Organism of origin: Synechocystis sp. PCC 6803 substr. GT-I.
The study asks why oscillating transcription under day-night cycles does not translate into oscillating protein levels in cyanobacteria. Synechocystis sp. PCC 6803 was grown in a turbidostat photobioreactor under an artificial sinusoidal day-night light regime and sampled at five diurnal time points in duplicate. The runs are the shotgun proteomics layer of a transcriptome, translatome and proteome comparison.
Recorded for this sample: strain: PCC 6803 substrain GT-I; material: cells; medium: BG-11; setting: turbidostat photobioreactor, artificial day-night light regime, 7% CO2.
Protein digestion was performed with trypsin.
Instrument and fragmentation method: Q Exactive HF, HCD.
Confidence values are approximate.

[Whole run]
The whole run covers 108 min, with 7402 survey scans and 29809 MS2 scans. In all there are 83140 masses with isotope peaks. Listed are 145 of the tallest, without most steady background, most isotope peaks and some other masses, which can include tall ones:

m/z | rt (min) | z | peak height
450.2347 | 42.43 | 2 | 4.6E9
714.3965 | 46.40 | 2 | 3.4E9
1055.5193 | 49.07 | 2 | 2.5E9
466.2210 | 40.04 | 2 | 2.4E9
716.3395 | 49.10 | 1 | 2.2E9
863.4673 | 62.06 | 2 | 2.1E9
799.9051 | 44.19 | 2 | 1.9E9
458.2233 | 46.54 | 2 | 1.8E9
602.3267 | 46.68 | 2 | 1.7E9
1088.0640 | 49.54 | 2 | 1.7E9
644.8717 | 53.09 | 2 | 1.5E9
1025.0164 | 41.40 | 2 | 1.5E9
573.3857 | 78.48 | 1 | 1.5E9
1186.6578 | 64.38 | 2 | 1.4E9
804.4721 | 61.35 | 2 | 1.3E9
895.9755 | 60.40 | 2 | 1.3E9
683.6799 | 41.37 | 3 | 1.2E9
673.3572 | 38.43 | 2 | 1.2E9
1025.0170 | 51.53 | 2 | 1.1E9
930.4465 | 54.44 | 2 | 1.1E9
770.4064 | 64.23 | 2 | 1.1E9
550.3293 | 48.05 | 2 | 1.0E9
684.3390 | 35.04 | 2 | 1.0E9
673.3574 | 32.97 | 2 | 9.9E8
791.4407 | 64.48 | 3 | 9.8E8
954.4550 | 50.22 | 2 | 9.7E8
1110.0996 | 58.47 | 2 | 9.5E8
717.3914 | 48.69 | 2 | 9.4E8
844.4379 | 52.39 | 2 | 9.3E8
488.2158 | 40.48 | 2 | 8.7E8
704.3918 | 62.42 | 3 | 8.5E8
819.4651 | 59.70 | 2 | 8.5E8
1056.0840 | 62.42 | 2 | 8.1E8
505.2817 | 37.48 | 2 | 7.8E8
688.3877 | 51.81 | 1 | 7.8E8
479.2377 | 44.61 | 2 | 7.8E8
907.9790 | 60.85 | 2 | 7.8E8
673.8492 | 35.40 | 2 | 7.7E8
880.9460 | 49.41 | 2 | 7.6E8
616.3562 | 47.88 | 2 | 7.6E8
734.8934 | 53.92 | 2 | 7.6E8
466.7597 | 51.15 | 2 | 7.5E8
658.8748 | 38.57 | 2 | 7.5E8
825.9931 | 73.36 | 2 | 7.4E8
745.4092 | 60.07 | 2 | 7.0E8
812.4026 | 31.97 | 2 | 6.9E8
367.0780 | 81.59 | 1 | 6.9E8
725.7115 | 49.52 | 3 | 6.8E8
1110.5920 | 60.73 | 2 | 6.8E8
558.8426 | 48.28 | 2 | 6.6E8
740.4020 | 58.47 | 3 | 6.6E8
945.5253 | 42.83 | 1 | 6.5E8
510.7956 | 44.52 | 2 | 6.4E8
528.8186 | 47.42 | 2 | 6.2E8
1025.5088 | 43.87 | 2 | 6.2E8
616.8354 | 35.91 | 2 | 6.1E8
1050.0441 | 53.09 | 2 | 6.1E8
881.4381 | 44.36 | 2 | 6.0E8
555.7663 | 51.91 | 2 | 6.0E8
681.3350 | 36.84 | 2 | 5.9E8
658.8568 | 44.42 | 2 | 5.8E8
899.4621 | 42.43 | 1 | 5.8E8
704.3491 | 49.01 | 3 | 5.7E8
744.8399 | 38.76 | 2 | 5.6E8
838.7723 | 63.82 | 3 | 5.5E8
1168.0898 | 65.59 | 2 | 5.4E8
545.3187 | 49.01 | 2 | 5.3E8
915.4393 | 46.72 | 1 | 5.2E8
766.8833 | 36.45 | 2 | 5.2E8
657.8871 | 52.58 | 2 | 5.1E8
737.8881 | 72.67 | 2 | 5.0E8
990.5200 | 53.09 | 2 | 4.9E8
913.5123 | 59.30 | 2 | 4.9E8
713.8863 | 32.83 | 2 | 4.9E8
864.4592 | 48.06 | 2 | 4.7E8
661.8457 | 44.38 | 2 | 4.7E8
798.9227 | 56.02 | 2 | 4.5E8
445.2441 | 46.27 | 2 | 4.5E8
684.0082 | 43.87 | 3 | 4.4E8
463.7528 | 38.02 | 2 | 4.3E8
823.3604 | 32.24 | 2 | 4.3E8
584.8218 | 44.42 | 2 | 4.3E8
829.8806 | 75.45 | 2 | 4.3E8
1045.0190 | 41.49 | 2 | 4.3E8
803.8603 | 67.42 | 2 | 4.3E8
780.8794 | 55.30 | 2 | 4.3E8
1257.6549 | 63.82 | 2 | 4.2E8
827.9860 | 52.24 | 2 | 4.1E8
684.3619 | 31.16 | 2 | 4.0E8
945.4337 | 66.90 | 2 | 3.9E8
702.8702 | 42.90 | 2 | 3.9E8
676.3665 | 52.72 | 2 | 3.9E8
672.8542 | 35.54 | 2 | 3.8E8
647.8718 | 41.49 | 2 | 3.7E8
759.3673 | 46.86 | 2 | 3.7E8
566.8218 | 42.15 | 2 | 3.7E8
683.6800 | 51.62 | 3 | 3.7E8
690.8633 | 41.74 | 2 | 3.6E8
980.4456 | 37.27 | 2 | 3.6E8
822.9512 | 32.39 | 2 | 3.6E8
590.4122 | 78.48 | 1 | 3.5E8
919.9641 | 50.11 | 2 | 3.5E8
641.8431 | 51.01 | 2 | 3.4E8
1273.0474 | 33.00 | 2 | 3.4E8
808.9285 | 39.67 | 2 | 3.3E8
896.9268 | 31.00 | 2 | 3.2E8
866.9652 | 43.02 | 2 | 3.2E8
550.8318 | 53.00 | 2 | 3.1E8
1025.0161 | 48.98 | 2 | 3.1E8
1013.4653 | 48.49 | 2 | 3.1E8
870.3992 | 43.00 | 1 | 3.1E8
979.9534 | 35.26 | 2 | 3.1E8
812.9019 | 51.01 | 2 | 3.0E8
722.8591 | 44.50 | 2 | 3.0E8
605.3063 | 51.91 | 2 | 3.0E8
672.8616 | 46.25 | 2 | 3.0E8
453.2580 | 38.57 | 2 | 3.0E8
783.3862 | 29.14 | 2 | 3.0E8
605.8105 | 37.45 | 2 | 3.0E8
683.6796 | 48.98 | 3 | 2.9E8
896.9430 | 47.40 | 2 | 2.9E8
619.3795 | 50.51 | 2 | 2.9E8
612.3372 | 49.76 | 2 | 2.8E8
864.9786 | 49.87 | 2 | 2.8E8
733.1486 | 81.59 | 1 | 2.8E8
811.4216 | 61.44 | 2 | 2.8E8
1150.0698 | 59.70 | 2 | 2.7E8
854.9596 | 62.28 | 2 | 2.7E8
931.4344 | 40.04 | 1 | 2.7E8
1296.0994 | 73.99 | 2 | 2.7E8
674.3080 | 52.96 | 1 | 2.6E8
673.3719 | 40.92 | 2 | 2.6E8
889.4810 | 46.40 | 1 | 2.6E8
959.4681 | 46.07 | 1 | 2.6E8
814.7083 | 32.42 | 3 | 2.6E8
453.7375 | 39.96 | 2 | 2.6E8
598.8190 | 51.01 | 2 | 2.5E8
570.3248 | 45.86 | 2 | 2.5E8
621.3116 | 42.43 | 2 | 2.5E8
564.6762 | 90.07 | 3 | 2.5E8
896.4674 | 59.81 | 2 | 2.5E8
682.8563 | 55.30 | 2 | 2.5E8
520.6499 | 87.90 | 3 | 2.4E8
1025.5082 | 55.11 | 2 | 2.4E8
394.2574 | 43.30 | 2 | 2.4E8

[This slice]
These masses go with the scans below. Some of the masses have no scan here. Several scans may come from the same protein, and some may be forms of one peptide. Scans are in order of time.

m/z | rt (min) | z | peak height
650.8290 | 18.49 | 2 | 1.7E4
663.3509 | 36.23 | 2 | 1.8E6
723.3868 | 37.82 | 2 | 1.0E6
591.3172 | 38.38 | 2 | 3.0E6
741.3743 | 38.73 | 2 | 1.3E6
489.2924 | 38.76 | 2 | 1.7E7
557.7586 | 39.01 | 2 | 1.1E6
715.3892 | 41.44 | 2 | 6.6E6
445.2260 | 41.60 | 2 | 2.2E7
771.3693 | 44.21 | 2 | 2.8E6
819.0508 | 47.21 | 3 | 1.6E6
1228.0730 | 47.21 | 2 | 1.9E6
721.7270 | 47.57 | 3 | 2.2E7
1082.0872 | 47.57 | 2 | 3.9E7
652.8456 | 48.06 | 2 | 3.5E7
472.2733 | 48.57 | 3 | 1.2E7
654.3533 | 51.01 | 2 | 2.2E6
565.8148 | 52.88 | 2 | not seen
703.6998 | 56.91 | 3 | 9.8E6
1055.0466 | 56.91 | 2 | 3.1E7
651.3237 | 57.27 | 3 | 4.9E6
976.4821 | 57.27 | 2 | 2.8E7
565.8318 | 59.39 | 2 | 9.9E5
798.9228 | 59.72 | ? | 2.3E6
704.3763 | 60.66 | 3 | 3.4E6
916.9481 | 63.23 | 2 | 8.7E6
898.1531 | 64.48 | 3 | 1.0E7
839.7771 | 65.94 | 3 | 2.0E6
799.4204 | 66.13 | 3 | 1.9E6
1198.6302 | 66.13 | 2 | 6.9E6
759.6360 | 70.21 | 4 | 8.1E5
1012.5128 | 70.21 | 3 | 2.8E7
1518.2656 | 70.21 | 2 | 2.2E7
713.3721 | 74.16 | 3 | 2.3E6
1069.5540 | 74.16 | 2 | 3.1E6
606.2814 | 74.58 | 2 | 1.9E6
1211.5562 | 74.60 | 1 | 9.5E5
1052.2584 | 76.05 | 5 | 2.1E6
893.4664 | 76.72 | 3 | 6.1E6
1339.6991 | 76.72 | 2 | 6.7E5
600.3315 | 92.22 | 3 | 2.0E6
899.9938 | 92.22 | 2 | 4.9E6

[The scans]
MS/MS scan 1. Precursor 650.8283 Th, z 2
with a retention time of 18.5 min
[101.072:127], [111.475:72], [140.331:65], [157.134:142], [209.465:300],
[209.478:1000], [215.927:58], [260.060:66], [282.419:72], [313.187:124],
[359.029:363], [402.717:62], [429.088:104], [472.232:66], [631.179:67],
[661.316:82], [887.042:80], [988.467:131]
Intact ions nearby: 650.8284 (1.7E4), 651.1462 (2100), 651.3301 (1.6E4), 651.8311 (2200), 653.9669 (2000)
Matched peaks: y6 = 661.316; y9 = 988.467; b3 = 313.187; a2 = 157.134; imm Q = 101.072
Sequence: AIQAQQDAEQAK 0.60
Protein: Slr1612 protein (slr1612, P72890), if the peptide is right

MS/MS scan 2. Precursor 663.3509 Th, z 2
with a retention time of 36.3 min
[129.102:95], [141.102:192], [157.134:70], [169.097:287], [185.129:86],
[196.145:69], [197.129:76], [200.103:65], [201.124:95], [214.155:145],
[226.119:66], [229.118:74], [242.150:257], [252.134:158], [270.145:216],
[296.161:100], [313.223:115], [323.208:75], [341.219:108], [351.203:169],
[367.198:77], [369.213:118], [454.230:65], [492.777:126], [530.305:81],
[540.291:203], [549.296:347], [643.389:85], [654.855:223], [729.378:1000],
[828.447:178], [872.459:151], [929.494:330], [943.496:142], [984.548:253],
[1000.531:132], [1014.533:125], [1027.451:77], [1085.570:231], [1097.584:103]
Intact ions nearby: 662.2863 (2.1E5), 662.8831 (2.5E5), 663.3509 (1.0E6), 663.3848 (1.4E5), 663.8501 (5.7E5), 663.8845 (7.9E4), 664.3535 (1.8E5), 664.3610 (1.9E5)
Matched peaks: y6 = 729.378; y7 = 828.447; y8 = 929.494; y9 = 1000.531; y10 = 1097.584; y10 2+ = 549.296; b2 = 229.118; y1-H2O = 129.102; y10-H2O 2+ = 540.291; a2 = 201.124; internal-PAT-H2O = 252.134; internal-PAT = 270.145; internal-PATV = 369.213; internal-PQDI = 454.230
Sequence: LDPATVPQDIEK 0.90
Protein: Transaldolase (tal, P72797)

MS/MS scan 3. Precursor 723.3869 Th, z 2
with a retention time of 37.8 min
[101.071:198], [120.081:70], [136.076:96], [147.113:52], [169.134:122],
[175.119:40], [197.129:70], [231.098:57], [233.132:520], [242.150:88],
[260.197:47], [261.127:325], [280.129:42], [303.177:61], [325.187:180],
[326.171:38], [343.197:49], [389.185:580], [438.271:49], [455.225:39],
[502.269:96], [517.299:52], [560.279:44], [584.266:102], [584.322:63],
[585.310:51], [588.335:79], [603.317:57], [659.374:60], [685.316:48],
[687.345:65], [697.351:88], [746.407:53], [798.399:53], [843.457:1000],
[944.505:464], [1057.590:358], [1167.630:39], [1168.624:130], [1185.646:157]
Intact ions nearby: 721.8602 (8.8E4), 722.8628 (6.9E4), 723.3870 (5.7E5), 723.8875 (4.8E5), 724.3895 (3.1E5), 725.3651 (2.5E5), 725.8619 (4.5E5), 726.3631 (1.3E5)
Matched peaks: y1 = 147.113; y2 = 260.197; y4 = 517.299; y5 = 588.335; y6 = 659.374; y7 = 746.407; y8 = 843.457; y9 = 944.505; y10 = 1057.590; y11 = 1185.646; b2 = 261.127; b3 = 389.185; b4 = 502.269; b5 = 603.317; y11-H2O = 1167.630; y11-NH3 = 1168.624; y11-H2O 2+ = 584.322; b2-CH4SO = 197.129; b3-CH4SO = 325.187; b4-CH4SO = 438.271; b5-H2O = 585.310; a2 = 233.132; internal-LQ = 242.150; internal-QLT = 343.197; internal-PSAAQ = 455.225; internal-PSAAQE = 584.266; imm Q = 101.071
Sequence: M[Oxidation]LQLTPSAAQEIK 0.99
Protein: Uncharacterized protein slr1565 (slr1565, P74596)

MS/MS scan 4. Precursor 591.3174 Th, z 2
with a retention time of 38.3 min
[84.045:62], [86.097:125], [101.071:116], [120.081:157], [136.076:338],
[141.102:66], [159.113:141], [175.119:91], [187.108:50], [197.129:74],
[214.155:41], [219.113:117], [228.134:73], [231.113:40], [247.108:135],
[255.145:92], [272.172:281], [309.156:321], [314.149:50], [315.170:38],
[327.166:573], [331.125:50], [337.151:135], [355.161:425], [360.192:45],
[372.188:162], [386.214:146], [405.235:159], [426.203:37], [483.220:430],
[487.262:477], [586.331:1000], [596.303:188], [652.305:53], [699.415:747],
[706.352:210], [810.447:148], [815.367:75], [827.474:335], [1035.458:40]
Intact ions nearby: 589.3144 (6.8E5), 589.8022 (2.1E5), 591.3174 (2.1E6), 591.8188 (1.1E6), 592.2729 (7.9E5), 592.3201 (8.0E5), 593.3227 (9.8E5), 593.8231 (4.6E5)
Matched peaks: y1 = 175.119; y2 = 272.172; y3 = 386.214; y4 = 487.262; y5 = 586.331; y6 = 699.415; y7 = 827.474; b4 = 355.161; b5 = 483.220; b6 = 596.303; y2-NH3 = 255.145; y7-NH3 = 810.447; y7-H2O 2+ = 405.235; b4-H2O = 337.151; a1 = 84.045; a4 = 327.166; internal-SV-CO = 159.113; internal-SV = 187.108; internal-VQ = 228.134; internal-GSVQ = 372.188; imm L/I = 86.097; imm Q = 101.071
Sequence: [Gln->pyro-Glu]-QGSVQIVTNPR 0.99
Protein: Ssr1600 protein (ssr1600, P74326)

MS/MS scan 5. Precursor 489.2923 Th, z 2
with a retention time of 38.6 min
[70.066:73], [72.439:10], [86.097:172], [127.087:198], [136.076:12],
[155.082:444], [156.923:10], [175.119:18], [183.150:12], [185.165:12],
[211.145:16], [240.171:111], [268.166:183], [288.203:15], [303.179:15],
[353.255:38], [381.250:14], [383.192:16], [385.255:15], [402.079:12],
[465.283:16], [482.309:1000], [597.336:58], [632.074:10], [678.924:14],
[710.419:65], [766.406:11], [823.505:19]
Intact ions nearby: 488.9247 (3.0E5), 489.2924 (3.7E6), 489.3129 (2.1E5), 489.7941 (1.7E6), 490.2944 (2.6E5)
Matched peaks: y1 = 175.119; y2 = 288.203; y3 = 385.255; y4 = 482.309; y5 = 597.336; y6 = 710.419; y7 = 823.505; b2 = 155.082; b3 = 268.166; b4 = 381.250; y4-NH3 = 465.283; a2 = 127.087; a3 = 240.171; a4 = 353.255; internal-PI-CO = 183.150; internal-PI = 211.145; imm P = 70.066; imm L/I = 86.097
Sequence: GPIIDPPIR 0.99
Protein: Uroporphyrinogen decarboxylase (hemE, P54224)

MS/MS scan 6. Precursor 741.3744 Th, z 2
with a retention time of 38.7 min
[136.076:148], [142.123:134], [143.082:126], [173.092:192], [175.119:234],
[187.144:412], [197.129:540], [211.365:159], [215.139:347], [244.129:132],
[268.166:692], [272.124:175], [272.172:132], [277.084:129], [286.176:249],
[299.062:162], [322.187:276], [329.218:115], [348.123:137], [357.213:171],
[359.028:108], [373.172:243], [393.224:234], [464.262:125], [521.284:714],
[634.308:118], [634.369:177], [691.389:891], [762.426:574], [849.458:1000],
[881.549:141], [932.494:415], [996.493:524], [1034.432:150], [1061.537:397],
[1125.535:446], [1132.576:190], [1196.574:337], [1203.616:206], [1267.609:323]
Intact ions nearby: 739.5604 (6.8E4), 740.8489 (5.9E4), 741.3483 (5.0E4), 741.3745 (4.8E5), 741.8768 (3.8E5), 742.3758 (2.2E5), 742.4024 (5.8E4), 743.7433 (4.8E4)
Matched peaks: y1 = 175.119; y2 = 322.187; y3 = 393.224; y4 = 464.262; y5 = 521.284; y6 = 634.369; y7 = 691.389; y8 = 762.426; y9 = 849.458; y10 = 996.493; y11 = 1125.535; y12 = 1196.574; y13 = 1267.609; y13 2+ = 634.308; b2 = 215.139; b3 = 286.176; b4 = 357.213; y10-CH4SO = 932.494; y11-CH4SO = 1061.537; y12-CH4SO = 1132.576; y13-CH4SO = 1203.616; b2-H2O = 197.129; b3-H2O = 268.166; a2 = 187.144; a4 = 329.218; internal-AA = 143.082; internal-TA = 173.092; internal-TAA = 244.129; internal-AAE = 272.124; internal-EM[Oxidation] = 277.084; internal-AEM[Oxidation] = 348.123; internal-TAAE = 373.172
Sequence: ITAAEM[Oxidation]SAGLGAAFR 0.99
Protein: Transaldolase (tal, P72797)

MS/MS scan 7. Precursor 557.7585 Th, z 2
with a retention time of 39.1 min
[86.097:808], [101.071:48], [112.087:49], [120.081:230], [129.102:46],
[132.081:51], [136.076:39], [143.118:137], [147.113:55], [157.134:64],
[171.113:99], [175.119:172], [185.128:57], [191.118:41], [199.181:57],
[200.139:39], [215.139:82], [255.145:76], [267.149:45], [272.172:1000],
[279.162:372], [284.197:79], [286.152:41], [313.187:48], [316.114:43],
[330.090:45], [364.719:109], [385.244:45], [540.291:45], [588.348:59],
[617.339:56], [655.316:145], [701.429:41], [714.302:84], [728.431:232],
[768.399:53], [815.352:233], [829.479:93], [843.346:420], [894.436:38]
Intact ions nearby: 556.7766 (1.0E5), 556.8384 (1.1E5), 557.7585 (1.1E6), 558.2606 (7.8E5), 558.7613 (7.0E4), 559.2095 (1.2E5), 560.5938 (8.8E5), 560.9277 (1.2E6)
Matched peaks: none
Sequence: no peptide assigned

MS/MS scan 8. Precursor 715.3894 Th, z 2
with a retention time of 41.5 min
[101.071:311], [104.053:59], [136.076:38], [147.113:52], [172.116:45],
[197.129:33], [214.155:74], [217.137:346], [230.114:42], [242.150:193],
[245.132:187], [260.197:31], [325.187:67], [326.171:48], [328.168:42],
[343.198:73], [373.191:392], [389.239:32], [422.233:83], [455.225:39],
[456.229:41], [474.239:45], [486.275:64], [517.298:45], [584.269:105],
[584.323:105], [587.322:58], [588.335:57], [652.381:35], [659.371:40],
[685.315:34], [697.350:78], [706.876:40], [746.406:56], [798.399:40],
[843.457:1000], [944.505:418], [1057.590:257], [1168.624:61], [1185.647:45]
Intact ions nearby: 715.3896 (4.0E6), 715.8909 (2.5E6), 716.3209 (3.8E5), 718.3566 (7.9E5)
Relative to scan 3, the neutral mass is about 15.99 Da lighter. Recurring here: that scan's y4, y5, y6, y7, y8, y9, y10 and y11. Shifted by that mass: scan 3's b2 to 245.132, b3 to 373.191, b4 to 486.275, b5 to 587.322.
Matched peaks: y1 = 147.113; y2 = 260.197; y3 = 389.239; y4 = 517.298; y5 = 588.335; y6 = 659.371; y7 = 746.406; y8 = 843.457; y8 2+ = 422.233; y9 = 944.505; y10 = 1057.590; y11 = 1185.647; b2 = 245.132; b3 = 373.191; b4 = 486.275; b5 = 587.322; y11-NH3 = 1168.624; y11-H2O 2+ = 584.323; a2 = 217.137; prec-NH3 2+ = 706.876; internal-LQ-CO = 214.155; internal-SAA = 230.114; internal-LQ = 242.150; internal-QLT-H2O = 325.187; internal-QLT = 343.198; internal-PSAAQ = 455.225; internal-PSAAQE = 584.269; imm Q = 101.071; imm M = 104.053
Sequence: MLQLTPSAAQEIK 0.99
Protein: Uncharacterized protein slr1565 (slr1565, P74596)

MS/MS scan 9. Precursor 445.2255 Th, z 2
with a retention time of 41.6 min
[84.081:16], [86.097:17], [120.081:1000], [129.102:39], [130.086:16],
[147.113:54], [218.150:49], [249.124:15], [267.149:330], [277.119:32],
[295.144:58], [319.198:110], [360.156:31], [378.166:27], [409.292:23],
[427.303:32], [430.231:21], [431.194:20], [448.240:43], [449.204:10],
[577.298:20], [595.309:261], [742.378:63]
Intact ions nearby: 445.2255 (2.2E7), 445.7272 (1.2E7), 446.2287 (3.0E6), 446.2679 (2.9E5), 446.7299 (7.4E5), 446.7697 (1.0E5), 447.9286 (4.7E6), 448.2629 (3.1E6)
Matched peaks: y1 = 147.113; y2 = 218.150; y3 = 319.198; y4 = 448.240; y5 = 595.309; y6 = 742.378; b2 = 295.144; y1-H2O = 129.102; y1-NH3 = 130.086; y4-H2O = 430.231; y5-H2O = 577.298; a2 = 267.149; internal-FE-CO = 249.124; internal-FE = 277.119; internal-FET-H2O = 360.156; internal-FET = 378.166; internal-FETA = 449.204; imm K-NH3 = 84.081; imm F = 120.081
Sequence: FFFETAK 0.99
Protein: Uroporphyrinogen decarboxylase (hemE, P54224)

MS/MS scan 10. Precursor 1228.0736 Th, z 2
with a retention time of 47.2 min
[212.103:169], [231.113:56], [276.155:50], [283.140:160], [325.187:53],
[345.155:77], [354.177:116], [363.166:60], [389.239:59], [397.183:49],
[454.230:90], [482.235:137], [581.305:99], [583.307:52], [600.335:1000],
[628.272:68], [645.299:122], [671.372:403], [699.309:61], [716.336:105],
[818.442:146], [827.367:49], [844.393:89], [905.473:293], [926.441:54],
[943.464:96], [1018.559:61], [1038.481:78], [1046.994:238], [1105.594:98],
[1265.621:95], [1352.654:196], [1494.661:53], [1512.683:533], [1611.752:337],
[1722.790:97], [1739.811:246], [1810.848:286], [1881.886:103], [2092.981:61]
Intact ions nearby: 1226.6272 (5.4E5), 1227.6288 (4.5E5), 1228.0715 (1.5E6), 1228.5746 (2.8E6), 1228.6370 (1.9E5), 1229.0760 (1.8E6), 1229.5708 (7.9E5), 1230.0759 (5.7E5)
Matched peaks: y2 = 276.155; y3 = 389.239; y5 = 600.335; y6 = 671.372; y7 = 818.442; y8 = 905.473; y9 = 1018.559; y10 = 1105.594; y11 = 1265.621; y12 = 1352.654; y13 = 1512.683; y14 = 1611.752; y15 = 1739.811; y16 = 1810.848; y17 = 1881.886; y19 = 2092.981; y19 2+ = 1046.994; b3 = 363.166; b6 = 645.299; b7 = 716.336; b8 = 844.393; b9 = 943.464; y5-NH3 = 583.307; y13-H2O = 1494.661; y15-NH3 = 1722.790; y19-NH3 2+ = 1038.481; b2-H2O = 231.113; b3-H2O = 345.155; b6-NH3 = 628.272; b7-NH3 = 699.309; b8-NH3 = 827.367; b9-NH3 = 926.441; internal-NP = 212.103; internal-PNA = 283.140; internal-PNL = 325.187; internal-PNAA = 354.177; internal-NPNA = 397.183; internal-PNLE = 454.230; internal-PNAAQ = 482.235; internal-PNAAQV = 581.305
Sequence: FTNPNAAQVC[Carbamidomethyl]SC[Carbamidomethyl]SLSFAPNLEK 0.99
Protein: Uncharacterized protein slr1565 (slr1565, P74596)

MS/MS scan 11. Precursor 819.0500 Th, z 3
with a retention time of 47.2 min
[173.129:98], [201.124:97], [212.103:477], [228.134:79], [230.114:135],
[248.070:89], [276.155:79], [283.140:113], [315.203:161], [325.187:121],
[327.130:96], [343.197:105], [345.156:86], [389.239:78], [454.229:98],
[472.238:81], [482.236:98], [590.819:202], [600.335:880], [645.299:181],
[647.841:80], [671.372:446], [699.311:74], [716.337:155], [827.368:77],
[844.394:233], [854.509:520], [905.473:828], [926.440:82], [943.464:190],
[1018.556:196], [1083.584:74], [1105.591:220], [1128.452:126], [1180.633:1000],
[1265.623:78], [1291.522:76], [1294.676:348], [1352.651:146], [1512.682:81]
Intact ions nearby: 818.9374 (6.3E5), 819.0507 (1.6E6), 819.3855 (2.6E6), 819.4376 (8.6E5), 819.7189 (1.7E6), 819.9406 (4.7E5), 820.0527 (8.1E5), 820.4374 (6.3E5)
Same neutral mass as scan 10, in a different charge state and at about the same time. Recurring here: that scan's y5, y6, y8, y9, y10, y11, y12 and y13.
Matched peaks: y2 = 276.155; y3 = 389.239; y5 = 600.335; y6 = 671.372; y8 = 905.473; y9 = 1018.556; y10 = 1105.591; y11 = 1265.623; y12 = 1352.651; y13 = 1512.682; b6 = 645.299; b7 = 716.337; b8 = 844.394; b9 = 943.464; b3-H2O = 345.156; b7-NH3 = 699.311; b8-NH3 = 827.368; b9-NH3 = 926.440; internal-SL-CO = 173.129; internal-SL = 201.124; internal-NP = 212.103; internal-QV = 228.134; internal-C[Carbamidomethyl]S = 248.070; internal-PNA = 283.140; internal-PNL = 325.187; internal-PNLE = 454.229; internal-PNAAQ = 482.236
Sequence: FTNPNAAQVC[Carbamidomethyl]SC[Carbamidomethyl]SLSFAPNLEK 0.99
Protein: Uncharacterized protein slr1565 (slr1565, P74596)

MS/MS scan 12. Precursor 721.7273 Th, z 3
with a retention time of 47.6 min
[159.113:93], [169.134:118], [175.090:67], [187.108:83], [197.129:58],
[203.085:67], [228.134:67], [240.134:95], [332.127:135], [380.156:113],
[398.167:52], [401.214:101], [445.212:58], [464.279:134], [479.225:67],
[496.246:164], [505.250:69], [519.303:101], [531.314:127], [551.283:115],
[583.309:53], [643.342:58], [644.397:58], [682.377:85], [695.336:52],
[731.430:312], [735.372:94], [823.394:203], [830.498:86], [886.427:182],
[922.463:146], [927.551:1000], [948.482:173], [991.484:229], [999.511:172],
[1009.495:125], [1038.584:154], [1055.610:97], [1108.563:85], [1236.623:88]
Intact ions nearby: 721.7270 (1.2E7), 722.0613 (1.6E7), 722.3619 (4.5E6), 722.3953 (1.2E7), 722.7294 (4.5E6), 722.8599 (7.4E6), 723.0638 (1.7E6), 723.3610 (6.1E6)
Matched peaks: y5 = 531.314; y6 = 644.397; y7 = 731.430; y8 = 830.498; y9 = 927.551; y9 2+ = 464.279; y10 = 1055.610; b2 = 240.134; b5 = 551.283; b7 = 695.336; b8 = 823.394; b9 = 922.463; b10 = 1009.495; b10 2+ = 505.250; b11 = 1108.563; b12 = 1236.623; y10-NH3 = 1038.584; y10-H2O 2+ = 519.303; b10-H2O = 991.484; b10-H2O 2+ = 496.246; internal-VS-CO = 159.113; internal-PV-CO = 169.134; internal-VS = 187.108; internal-PV = 197.129; internal-QV = 228.134; internal-PVSLGE = 583.309
Sequence: [Gln->pyro-Glu]-QKPDVGSQVSVQPVSLGEVVK 0.99
Protein: Slr0924 protein (slr0924, Q55386)
Probable second peptide in the scan: AMEIINELEPER [z=2] - b2 = 203.085; b3 = 332.127; y3 = 401.214; b4 = 445.212; y5 = 643.342; y7 = 886.427; y8 = 999.511

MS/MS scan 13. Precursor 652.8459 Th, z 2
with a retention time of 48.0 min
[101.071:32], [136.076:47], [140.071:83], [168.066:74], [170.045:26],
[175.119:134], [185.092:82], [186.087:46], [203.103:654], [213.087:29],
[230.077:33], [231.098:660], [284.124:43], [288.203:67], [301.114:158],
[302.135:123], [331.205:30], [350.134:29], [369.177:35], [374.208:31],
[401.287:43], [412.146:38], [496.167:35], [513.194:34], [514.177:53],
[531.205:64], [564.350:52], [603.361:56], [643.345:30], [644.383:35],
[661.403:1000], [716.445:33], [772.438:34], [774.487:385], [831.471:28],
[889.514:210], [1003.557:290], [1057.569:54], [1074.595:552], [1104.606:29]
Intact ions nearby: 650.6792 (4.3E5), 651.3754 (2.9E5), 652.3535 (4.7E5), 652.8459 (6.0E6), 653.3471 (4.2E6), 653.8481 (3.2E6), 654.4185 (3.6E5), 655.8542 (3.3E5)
Matched peaks: y1 = 175.119; y2 = 288.203; y3 = 401.287; y4 = 564.350; y5 = 661.403; y5 2+ = 331.205; y6 = 774.487; y7 = 889.514; y8 = 1003.557; y9 = 1074.595; b2 = 231.098; b3 = 302.135; b5 = 531.205; y5-NH3 = 644.383; y9-NH3 = 1057.569; b2-H2O = 213.087; b3-H2O = 284.124; b5-H2O = 513.194; b5-NH3 = 514.177; a2 = 203.103; internal-AN = 186.087; internal-ND = 230.077; internal-AND = 301.114; internal-LPY = 374.208; imm Y = 136.076
Sequence: TEANDLPYLLR 0.99
Protein: Uroporphyrinogen decarboxylase (hemE, P54224)

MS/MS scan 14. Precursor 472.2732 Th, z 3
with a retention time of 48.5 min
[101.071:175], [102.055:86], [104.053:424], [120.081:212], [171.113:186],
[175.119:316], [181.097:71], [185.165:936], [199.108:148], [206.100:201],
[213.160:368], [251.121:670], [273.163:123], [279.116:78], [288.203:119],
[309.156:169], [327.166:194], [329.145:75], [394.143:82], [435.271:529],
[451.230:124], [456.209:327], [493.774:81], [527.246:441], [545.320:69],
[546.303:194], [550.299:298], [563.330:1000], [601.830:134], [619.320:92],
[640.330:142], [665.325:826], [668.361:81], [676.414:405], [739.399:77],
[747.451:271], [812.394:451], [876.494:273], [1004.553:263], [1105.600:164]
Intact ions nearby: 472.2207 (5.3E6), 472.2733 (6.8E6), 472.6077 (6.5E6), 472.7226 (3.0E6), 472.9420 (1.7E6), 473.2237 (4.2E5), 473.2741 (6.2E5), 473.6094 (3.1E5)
Matched peaks: y1 = 175.119; y2 = 288.203; y3 = 435.271; y4 = 563.330; y5 = 676.414; y6 = 747.451; y7 = 876.494; y8 = 1004.553; y9 = 1105.600; y10 2+ = 601.830; b2 = 213.160; b6 = 668.361; b7 = 739.399; y4-H2O = 545.320; y4-NH3 = 546.303; y8-H2O 2+ = 493.774; a2 = 185.165; internal-PT-CO = 171.113; internal-PT-H2O = 181.097; internal-PT = 199.108; internal-PTQ-H2O = 309.156; internal-PTQ = 327.166; internal-QEA = 329.145; internal-PTQE = 456.209; internal-PTQEA = 527.246; internal-PTQEAI = 640.330; imm Q = 101.071; imm E = 102.055; imm F = 120.081
Sequence: IVPTQEAIQFIR 0.99
Protein: Slr0924 protein (slr0924, Q55386)

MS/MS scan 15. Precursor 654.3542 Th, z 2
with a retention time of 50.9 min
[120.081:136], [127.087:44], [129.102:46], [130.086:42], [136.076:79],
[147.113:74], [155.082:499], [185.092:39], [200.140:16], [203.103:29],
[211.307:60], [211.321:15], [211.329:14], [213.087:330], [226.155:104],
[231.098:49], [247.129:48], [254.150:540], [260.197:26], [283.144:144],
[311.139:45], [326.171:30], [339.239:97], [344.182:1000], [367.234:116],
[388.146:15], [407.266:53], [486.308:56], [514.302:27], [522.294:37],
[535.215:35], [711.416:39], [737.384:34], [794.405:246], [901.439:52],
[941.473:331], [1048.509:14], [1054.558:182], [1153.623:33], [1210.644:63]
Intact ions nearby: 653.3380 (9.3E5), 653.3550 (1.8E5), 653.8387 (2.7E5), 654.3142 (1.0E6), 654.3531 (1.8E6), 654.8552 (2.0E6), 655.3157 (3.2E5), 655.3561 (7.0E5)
Matched peaks: y1 = 147.113; y2 = 260.197; y3 = 407.266; y4 = 522.294; y6 = 737.384; y7 = 794.405; y8 = 941.473; y9 = 1054.558; y10 = 1153.623; y11 = 1210.644; b2 = 155.082; b3 = 254.150; b4 = 367.234; b5 = 514.302; b9 = 901.439; b10 = 1048.509; y1-H2O = 129.102; y1-NH3 = 130.086; a2 = 127.087; a3 = 226.155; a4 = 339.239; a5 = 486.308; internal-GSQD = 388.146; imm F = 120.081
Sequence: PGVLFGSQDFIK 0.99
Protein: Uroporphyrinogen decarboxylase (hemE, P54224)

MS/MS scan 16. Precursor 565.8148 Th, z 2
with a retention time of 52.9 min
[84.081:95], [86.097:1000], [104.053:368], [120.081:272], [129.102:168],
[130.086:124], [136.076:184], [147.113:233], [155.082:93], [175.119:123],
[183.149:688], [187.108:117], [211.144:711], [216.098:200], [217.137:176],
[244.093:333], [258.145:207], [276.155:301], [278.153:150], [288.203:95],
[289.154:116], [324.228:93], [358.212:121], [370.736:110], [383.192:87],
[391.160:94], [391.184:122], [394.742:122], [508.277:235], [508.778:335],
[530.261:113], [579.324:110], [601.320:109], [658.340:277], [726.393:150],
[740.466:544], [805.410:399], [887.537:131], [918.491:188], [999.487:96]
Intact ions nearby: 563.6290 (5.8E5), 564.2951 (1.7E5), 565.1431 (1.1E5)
Matched peaks: y1 = 175.119; y2 = 288.203; y6 = 740.466; y6 2+ = 370.736; y7 = 887.537; b2 = 244.093; b3 = 391.160; a2 = 216.098; internal-PLI = 324.228; internal-FPL = 358.212; imm L/I = 86.097; imm F = 120.081
Sequence: NEFPLIELR 0.98
Protein: A-adding tRNA nucleotidyltransferase (sll1253, P74081)

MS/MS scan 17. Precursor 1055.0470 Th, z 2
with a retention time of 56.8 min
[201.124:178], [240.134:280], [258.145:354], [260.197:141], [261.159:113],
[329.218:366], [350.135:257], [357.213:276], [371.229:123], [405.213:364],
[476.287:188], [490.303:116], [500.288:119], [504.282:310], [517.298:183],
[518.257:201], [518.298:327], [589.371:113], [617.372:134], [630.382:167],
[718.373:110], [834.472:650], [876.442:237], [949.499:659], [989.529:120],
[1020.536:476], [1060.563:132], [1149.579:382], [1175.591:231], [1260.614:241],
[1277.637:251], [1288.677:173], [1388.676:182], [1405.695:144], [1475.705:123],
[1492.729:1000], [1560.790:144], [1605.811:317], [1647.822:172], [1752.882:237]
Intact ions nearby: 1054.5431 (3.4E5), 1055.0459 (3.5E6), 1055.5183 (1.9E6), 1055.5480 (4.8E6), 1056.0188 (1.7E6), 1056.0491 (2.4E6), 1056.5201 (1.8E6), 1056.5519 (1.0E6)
Matched peaks: y2 = 260.197; y4 = 517.298; y5 = 630.382; y7 = 834.472; y8 = 949.499; y9 = 1020.536; y10 = 1149.579; y11 = 1277.637; y12 = 1405.695; y13 = 1492.729; y14 = 1605.811; y15 = 1752.882; b2 = 201.124; b3 = 258.145; b4 = 357.213; b5 = 504.282; b6 = 617.372; y3-H2O = 371.229; y11-NH3 = 1260.614; y12-NH3 = 1388.676; y13-NH3 = 1475.705; b3-H2O = 240.134; a4 = 329.218; a5 = 476.287; a6 = 589.371; internal-FI = 261.159; internal-TGVF = 405.213
Sequence: VTGVFISQQEAN[Deamidated]GFLQELK 0.99
Protein: Slr0924 protein (slr0924, Q55386)

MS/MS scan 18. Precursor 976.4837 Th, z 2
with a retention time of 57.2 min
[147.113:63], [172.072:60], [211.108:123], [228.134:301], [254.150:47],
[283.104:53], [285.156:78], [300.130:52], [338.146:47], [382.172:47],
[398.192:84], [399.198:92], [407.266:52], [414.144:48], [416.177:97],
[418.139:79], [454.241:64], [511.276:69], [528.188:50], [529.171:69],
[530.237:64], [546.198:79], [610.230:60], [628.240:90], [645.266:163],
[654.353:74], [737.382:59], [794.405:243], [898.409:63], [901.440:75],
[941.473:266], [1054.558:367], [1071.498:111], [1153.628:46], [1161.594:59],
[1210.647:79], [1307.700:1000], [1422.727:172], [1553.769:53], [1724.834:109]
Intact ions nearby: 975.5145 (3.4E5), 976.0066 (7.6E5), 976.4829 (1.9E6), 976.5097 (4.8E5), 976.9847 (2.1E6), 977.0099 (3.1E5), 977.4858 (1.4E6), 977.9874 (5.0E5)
Relative to scan 15, the neutral mass is about 644.26 Da heavier. Recurring here: that scan's y1, y3, y6, y7, y8, y9, y10 and y11. Moved by the same mass: scan 15's b3 to 898.409 (b9 here).
Matched peaks: y1 = 147.113; y3 = 407.266; y6 = 737.382; y7 = 794.405; y8 = 941.473; y9 = 1054.558; y10 = 1153.628; y11 = 1210.647; y12 = 1307.700; y12 2+ = 654.353; y13 = 1422.727; y14 = 1553.769; y16 = 1724.834; b2 = 228.134; b3 = 285.156; b4 = 399.198; b5 = 530.237; b6 = 645.266; b9 = 898.409; b2-NH3 = 211.108; b4-NH3 = 382.172; b6-NH3 = 628.240; internal-GN = 172.072; internal-PGV = 254.150; internal-QGN = 300.130; internal-GNMD = 418.139
Sequence: VQGNMDPGVLFGSQDFIK 0.99
Protein: Uroporphyrinogen decarboxylase (hemE, P54224)

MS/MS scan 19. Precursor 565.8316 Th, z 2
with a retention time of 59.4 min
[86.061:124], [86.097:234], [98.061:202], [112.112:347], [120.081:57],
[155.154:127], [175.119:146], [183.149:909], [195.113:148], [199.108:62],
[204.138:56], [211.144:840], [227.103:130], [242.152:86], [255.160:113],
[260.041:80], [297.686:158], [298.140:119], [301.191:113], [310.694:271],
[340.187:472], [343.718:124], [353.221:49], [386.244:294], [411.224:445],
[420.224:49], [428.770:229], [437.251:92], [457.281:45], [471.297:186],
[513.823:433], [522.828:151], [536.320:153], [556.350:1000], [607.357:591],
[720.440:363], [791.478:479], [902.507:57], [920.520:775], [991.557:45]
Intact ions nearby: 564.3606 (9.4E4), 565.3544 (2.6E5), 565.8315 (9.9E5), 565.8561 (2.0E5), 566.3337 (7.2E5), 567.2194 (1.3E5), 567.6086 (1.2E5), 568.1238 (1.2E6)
Matched peaks: y1 = 175.119; y3 = 437.251; y4 = 536.320; y5 = 607.357; y6 = 720.440; y7 = 791.478; y8 = 920.520; y9 = 991.557; b2 = 211.144; b3 = 340.187; b4 = 411.224; y3-NH3 = 420.224; y8-H2O = 902.507; a1 = 112.112; a2 = 183.149; imm L/I = 86.097
Sequence: [Delta:H(2)C(2)]-IAEAIAVYVR 0.90
Protein: Uroporphyrinogen decarboxylase (hemE, P54224)

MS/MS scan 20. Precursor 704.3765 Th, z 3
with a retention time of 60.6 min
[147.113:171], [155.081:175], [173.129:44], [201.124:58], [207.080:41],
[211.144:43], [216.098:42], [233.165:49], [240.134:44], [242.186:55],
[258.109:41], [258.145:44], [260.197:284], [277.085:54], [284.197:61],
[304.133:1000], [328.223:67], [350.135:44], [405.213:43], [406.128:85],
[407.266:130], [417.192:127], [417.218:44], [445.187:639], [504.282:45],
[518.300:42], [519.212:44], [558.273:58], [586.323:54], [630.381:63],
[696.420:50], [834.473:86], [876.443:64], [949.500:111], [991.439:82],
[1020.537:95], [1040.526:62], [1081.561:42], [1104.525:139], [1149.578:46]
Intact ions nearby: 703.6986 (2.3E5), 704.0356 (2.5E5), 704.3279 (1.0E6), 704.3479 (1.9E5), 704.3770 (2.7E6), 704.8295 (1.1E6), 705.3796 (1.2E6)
Matched peaks: y1 = 147.113; y2 = 260.197; y5 = 630.381; y7 = 834.473; y8 = 949.500; y9 = 1020.537; y10 = 1149.578; b2 = 201.124; b3 = 258.145; b5 = 504.282; y2-H2O = 242.186; b3-H2O = 240.134; a2 = 173.129; internal-TGVF = 405.213
Sequence: VTGVFISQQEAN[Deamidated]GFLQELK at M+2 0.85; VTGVFISQQEANGFLQELK at M+3 0.05
The 1 Da shift has two readings: isotope or deamidation.
Protein: Slr0924 protein (slr0924, Q55386)

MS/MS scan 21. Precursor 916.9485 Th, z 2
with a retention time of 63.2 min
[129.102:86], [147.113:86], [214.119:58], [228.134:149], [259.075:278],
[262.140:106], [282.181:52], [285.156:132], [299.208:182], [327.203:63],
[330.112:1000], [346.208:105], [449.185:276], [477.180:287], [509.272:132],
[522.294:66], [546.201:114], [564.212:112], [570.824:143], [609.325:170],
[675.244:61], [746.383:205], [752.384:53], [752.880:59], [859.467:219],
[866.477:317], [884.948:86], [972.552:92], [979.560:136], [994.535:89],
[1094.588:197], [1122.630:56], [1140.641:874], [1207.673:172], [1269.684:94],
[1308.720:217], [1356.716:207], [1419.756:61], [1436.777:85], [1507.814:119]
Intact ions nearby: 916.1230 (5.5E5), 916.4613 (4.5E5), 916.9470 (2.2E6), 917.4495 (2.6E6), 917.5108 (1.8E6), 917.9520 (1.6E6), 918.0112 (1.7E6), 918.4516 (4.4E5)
Matched peaks: y1 = 147.113; y2 = 262.140; y4 = 522.294; y5 = 609.325; y6 = 746.383; y7 = 859.467; y8 = 972.552; y10 = 1140.641; y10 2+ = 570.824; y11 = 1269.684; y12 = 1356.716; b2 = 259.075; b3 = 330.112; b4 = 477.180; b5 = 564.212; y1-H2O = 129.102; y10-H2O = 1122.630; b5-H2O = 546.201; b6-H2O = 675.244; a4 = 449.185; prec-CH4SO 2+ = 884.948; internal-PAI = 282.181
Sequence: [Gln->pyro-Glu]-QM[Oxidation]AFSEPAILHSFLDK 0.99
Protein: Uroporphyrinogen decarboxylase (hemE, P54224)

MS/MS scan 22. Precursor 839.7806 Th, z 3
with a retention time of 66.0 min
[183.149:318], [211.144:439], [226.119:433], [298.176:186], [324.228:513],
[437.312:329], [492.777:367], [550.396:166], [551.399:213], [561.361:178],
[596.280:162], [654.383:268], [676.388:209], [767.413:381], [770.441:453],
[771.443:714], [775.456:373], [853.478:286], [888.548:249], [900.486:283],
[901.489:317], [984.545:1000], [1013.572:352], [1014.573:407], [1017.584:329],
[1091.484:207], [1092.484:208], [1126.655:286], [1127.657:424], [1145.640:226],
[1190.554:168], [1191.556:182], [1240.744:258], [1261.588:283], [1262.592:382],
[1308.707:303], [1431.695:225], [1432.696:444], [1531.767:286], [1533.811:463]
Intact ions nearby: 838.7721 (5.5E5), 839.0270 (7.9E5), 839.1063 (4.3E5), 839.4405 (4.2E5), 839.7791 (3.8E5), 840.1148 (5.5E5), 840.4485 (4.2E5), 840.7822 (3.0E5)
Matched peaks: y5 = 561.361; y6 = 676.388; y7 = 775.456; y8 = 888.548; y9 = 1017.584; y10 = 1145.640; y11 = 1308.707; y13 = 1533.811; y13 2+ = 767.413; b3 = 298.176; b7 = 654.383; b9 = 853.478
Sequence: PSLITAAAQMPQYQEIVDSTLLK 0.98
Protein: Transaldolase (tal, P72797)

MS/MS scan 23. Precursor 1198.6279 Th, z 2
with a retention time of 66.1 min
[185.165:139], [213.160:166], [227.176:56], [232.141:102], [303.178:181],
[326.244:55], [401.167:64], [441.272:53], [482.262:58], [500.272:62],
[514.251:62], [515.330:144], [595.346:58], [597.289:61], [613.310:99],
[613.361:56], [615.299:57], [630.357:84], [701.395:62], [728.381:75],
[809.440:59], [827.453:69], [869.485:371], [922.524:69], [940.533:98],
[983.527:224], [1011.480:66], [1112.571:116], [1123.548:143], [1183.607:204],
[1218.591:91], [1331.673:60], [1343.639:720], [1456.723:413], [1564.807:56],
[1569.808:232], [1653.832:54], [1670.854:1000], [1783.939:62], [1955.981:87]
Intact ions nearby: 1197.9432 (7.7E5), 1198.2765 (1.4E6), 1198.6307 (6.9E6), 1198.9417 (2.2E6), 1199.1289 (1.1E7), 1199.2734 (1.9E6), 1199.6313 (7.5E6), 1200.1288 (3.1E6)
Matched peaks: y2 = 232.141; y3 = 303.178; y5 = 515.330; y6 = 630.357; y7 = 701.395; y9 = 869.485; y10 = 983.527; y11 = 1112.571; y12 = 1183.607; y13 = 1343.639; y14 = 1456.723; y15 = 1569.808; y16 = 1670.854; y17 = 1783.939; y19 = 1955.981; b2 = 213.160; b3 = 326.244; b4 = 441.272; b8 = 827.453; b9 = 940.533; y16-NH3 = 1653.832; b8-H2O = 809.440; b9-H2O = 922.524; a2 = 185.165; internal-LI = 227.176; internal-LDN[Deamidated]G = 401.167
Sequence: LVLDN[Deamidated]GITLIC[Carbamidomethyl]AENPAADLVAGR 0.95
Protein: Processing protease (sll2009, P73669)

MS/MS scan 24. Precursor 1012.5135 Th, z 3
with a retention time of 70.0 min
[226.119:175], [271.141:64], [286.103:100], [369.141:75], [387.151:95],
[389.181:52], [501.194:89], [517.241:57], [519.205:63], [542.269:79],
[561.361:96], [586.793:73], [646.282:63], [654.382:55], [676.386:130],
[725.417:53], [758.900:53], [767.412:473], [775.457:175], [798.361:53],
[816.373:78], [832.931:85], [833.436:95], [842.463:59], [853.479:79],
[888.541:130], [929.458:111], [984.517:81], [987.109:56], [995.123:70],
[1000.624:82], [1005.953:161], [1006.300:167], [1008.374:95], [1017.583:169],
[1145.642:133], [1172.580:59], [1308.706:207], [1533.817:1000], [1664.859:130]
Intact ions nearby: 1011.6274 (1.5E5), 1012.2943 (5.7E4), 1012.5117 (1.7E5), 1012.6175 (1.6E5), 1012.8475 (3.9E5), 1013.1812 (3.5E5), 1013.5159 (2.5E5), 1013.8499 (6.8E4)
Relative to scan 22, this peptide measures about 518.20 Da heavier. The peaks in common include that scan's y6, y7, y8, y9, y10, y11, y13 and y13 2+. Moved by the same mass: scan 22's b3 to 816.373 (b8 here), b7 to 1172.580 (b12 here).
Matched peaks: y5 = 561.361; y6 = 676.386; y7 = 775.457; y8 = 888.541; y9 = 1017.583; y10 = 1145.642; y11 = 1308.706; y13 = 1533.817; y13 2+ = 767.412; y14 = 1664.859; y14 2+ = 832.931; b5 = 519.205; b8 = 816.373; b9 = 929.458; b12 = 1172.580; y13-NH3 2+ = 758.900; b3-H2O = 286.103; b4-H2O = 387.151; b5-H2O = 501.194; b8-H2O = 798.361; internal-PQ = 226.119; internal-AAQ = 271.141; internal-PQY = 389.181; internal-PQYQ = 517.241; internal-PQYQE = 646.282; y14 2+ isotope = 833.436
Sequence: DSTTNPSLITAAAQMPQYQEIVDSTLLK 0.90
Protein: Transaldolase (tal, P72797)

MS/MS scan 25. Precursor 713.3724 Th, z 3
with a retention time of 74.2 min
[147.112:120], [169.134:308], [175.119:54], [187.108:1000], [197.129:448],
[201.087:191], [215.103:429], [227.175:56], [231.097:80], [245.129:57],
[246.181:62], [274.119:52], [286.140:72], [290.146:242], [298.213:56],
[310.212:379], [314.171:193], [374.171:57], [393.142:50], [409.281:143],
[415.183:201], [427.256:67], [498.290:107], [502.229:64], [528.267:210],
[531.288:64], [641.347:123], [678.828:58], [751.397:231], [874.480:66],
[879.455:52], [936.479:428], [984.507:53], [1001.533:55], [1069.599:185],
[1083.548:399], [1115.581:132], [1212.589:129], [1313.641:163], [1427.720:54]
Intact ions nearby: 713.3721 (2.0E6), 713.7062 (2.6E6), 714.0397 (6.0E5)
Matched peaks: y1 = 147.112; y2 = 246.181; y6 = 751.397; y7 = 879.455; y8 = 936.479; y9 = 1083.548; y10 = 1212.589; y11 = 1313.641; b2 = 215.103; b3 = 286.140; b4 = 415.183; b5 = 528.267; b6 = 641.347; a2 = 187.108; internal-AE = 201.087; internal-LL = 227.175; internal-TE = 231.097; internal-LLA = 298.213; internal-AEL = 314.171; internal-NYD = 393.142; internal-AELL = 427.256
Sequence: DVAELLALTEFGQNYDIVK 0.99
Protein: Uncharacterized protein slr0889 (slr0889, P73577)

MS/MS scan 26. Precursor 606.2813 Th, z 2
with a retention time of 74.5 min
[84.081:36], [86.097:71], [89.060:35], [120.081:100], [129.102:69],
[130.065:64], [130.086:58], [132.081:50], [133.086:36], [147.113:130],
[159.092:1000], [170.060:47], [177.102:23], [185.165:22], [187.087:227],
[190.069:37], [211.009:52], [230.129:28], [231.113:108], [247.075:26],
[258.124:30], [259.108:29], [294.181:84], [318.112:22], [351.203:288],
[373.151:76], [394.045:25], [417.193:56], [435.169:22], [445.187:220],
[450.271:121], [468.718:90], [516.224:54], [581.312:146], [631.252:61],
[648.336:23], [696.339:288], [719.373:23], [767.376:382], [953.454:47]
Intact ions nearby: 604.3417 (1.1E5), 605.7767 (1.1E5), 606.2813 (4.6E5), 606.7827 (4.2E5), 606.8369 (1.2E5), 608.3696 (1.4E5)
Matched peaks: y1 = 147.113; y2 = 294.181; y3 = 351.203; y4 = 450.271; y5 = 581.312; y6 = 696.339; y7 = 767.376; y8 = 953.454; b2 = 259.108; b3 = 445.187; b4 = 516.224; b5 = 631.252; y1-H2O = 129.102; y1-NH3 = 130.086; y8-NH3 2+ = 468.718; a2 = 231.113; a3 = 417.193; internal-WA-CO = 230.129; internal-DM = 247.075; internal-WA = 258.124; internal-ADM = 318.112; internal-WAD = 373.151; imm K-NH3 = 84.081; imm F = 120.081; imm W = 159.092
Sequence: [Gln->pyro-Glu]-QFWADMVGFK 0.99
Protein: Perosamine synthetase (rfbE, P72893)

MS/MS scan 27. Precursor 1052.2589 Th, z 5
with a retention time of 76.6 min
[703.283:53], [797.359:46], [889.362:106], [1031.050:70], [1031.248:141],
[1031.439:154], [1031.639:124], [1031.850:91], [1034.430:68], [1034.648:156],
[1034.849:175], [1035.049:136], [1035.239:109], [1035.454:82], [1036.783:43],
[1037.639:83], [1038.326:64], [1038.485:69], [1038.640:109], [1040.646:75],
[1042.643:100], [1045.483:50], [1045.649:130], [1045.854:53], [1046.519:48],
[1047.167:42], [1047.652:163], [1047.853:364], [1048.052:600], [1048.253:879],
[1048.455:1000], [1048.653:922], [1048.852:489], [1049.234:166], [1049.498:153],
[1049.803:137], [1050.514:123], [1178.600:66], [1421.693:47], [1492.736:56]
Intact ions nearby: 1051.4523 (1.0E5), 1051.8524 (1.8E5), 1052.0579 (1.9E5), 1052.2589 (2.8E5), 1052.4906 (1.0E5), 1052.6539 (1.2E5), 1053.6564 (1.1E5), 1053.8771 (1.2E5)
Matched peaks: none
Sequence: not identified

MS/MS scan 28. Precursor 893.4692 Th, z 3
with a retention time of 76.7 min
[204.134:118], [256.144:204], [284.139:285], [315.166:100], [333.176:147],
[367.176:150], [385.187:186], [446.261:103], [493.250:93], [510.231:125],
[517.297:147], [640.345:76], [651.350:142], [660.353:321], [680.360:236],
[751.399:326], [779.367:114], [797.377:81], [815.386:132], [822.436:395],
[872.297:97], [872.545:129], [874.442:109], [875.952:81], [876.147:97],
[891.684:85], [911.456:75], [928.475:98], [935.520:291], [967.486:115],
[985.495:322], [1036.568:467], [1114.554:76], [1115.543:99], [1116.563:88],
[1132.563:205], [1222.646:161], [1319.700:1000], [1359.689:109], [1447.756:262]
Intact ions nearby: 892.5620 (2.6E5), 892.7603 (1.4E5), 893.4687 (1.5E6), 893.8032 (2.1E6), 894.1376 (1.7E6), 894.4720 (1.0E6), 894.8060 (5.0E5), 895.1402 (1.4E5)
Matched peaks: y2 = 204.134; y3 = 333.176; y4 = 446.261; y5 = 517.297; y6 = 680.360; y7 = 751.399; y8 = 822.436; y9 = 935.520; y10 = 1036.568; y11 = 1222.646; y12 = 1319.700; y12 2+ = 660.353; y14 = 1447.756; b8 = 815.386; b9 = 928.475; b10 = 985.495; b11 = 1132.563; b14 = 1359.689; y3-H2O = 315.166; y12-H2O 2+ = 651.350; b5-H2O = 510.231; b8-H2O = 797.377; b9-NH3 = 911.456; b10-H2O = 967.486; b11-H2O = 1114.554; b11-NH3 = 1115.543; internal-PW-CO = 256.144; internal-PW = 284.139; internal-PWT-H2O = 367.176; internal-PWT = 385.187; internal-PWTLAA = 640.345
Sequence: EVGNQSTVLGFVGAPWTLAAYAIEGK 0.99
Protein: Uroporphyrinogen decarboxylase (hemE, P54224)

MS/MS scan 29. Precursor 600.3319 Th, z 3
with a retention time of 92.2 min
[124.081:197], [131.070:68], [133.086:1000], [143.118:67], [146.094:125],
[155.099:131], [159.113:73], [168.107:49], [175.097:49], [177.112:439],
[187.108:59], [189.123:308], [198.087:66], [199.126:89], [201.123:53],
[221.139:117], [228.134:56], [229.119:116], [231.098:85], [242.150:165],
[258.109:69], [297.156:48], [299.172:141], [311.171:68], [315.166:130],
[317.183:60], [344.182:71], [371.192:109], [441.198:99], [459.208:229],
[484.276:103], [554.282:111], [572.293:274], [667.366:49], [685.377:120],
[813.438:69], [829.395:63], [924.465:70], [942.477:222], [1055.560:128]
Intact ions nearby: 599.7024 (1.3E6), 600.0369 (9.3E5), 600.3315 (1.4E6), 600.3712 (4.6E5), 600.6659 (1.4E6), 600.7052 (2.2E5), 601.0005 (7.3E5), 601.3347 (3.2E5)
Matched peaks: y2 = 189.123; y3 = 317.183; b2 = 229.119; b4 = 459.208; b5 = 572.293; b6 = 685.377; b7 = 813.438; b8 = 942.477; b9 = 1055.560; y3-H2O = 299.172; b4-H2O = 441.198; b5-H2O = 554.282; b6-H2O = 667.366; b8-H2O = 924.465; a2 = 201.123; internal-QSV-H2O = 297.156; internal-QSV = 315.166; internal-TEI = 344.182; internal-LQE = 371.192; internal-EILQ = 484.276
Sequence: LDTEILQEILQSVQAV 0.99
Protein: Uncharacterized sugar kinase slr0537 (slr0537, Q55480)

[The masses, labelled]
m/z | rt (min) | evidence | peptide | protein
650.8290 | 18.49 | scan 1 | AIQAQQDAEQAK (uncertain) | Slr1612 protein (P72890), if the peptide is right
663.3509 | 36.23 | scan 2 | LDPATVPQDIEK | tal
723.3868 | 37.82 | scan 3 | M[Oxidation]LQLTPSAAQEIK | slr1565
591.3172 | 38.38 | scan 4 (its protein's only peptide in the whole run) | [Gln->pyro-Glu]-QGSVQIVTNPR | Ssr1600 protein (P74326) (rests on one peptide)
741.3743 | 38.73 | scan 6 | ITAAEM[Oxidation]SAGLGAAFR | tal
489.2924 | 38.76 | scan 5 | GPIIDPPIR | hemE
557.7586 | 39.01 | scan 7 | no label | -
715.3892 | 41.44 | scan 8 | MLQLTPSAAQEIK | slr1565
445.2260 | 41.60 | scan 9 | FFFETAK | hemE
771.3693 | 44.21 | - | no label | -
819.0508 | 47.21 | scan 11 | FTNPNAAQVC[Carbamidomethyl]SC[Carbamidomethyl]SLSFAPNLEK | slr1565
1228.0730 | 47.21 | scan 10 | FTNPNAAQVC[Carbamidomethyl]SC[Carbamidomethyl]SLSFAPNLEK | slr1565
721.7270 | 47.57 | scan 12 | [Gln->pyro-Glu]-QKPDVGSQVSVQPVSLGEVVK | Slr0924 protein (Q55386)
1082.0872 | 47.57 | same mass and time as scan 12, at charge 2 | [Gln->pyro-Glu]-QKPDVGSQVSVQPVSLGEVVK | Slr0924 protein (Q55386)
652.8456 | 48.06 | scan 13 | TEANDLPYLLR | hemE
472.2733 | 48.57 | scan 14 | IVPTQEAIQFIR | Slr0924 protein (Q55386)
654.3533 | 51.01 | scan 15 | PGVLFGSQDFIK | hemE
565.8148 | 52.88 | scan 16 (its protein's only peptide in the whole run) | NEFPLIELR | sll1253 (rests on one peptide)
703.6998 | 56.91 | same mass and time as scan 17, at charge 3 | VTGVFISQQEAN[Deamidated]GFLQELK | Slr0924 protein (Q55386)
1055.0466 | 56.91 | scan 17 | VTGVFISQQEAN[Deamidated]GFLQELK | Slr0924 protein (Q55386)
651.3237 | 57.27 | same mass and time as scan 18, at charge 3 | VQGNMDPGVLFGSQDFIK | hemE
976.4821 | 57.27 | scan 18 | VQGNMDPGVLFGSQDFIK | hemE
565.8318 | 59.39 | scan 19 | [Delta:H(2)C(2)]-IAEAIAVYVR | hemE
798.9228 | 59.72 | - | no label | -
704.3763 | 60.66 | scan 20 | VTGVFISQQEAN[Deamidated]GFLQELK at M+2 | Slr0924 protein (Q55386)
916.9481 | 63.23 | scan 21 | [Gln->pyro-Glu]-QM[Oxidation]AFSEPAILHSFLDK | hemE
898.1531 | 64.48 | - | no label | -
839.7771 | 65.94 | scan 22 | PSLITAAAQMPQYQEIVDSTLLK | tal
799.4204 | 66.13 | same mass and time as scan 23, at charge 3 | LVLDN[Deamidated]GITLIC[Carbamidomethyl]AENPAADLVAGR | Processing protease (P73669)
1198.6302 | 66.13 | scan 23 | LVLDN[Deamidated]GITLIC[Carbamidomethyl]AENPAADLVAGR | Processing protease (P73669)
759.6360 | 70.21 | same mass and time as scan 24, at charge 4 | DSTTNPSLITAAAQMPQYQEIVDSTLLK | tal
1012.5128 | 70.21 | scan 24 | DSTTNPSLITAAAQMPQYQEIVDSTLLK | tal
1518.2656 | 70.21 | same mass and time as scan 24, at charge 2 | DSTTNPSLITAAAQMPQYQEIVDSTLLK | tal
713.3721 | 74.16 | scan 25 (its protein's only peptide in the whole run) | DVAELLALTEFGQNYDIVK | slr0889 (rests on one peptide)
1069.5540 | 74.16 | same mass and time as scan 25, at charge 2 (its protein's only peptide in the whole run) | DVAELLALTEFGQNYDIVK | slr0889 (rests on one peptide)
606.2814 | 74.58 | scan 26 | [Gln->pyro-Glu]-QFWADMVGFK | rfbE
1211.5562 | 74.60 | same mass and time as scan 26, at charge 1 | [Gln->pyro-Glu]-QFWADMVGFK | rfbE
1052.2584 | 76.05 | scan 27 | no label | -
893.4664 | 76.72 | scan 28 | EVGNQSTVLGFVGAPWTLAAYAIEGK | hemE
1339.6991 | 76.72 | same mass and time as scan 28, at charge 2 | EVGNQSTVLGFVGAPWTLAAYAIEGK | hemE
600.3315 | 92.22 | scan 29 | LDTEILQEILQSVQAV | slr0537
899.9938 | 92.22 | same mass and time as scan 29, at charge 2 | LDTEILQEILQSVQAV | slr0537

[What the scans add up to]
- Scans 2, 6, 22 and 24: 4 peptides of Transaldolase (tal, P72797). These scans cover residues 32-59, 266-277 and 372-386 of its 391 residues.
- Scans 3, 8, 10 and 11: 2 peptides of Uncharacterized protein slr1565 (slr1565, P74596). These scans cover residues 1-13 and 90-111 of its 113 residues.
- Scans 5, 9, 13, 15, 18, 19, 21 and 28: 8 peptides of Uroporphyrinogen decarboxylase (hemE, P54224). These scans cover residues 2-12, 97-105, 135-160, 170-195, 287-304 and 338-344 of its 350 residues.
- Scans 12, 14, 17 and 20: 3 peptides of Slr0924 protein (slr0924, Q55386). These scans cover residues 111-129, 131-151 and 267-278 of its 286 residues.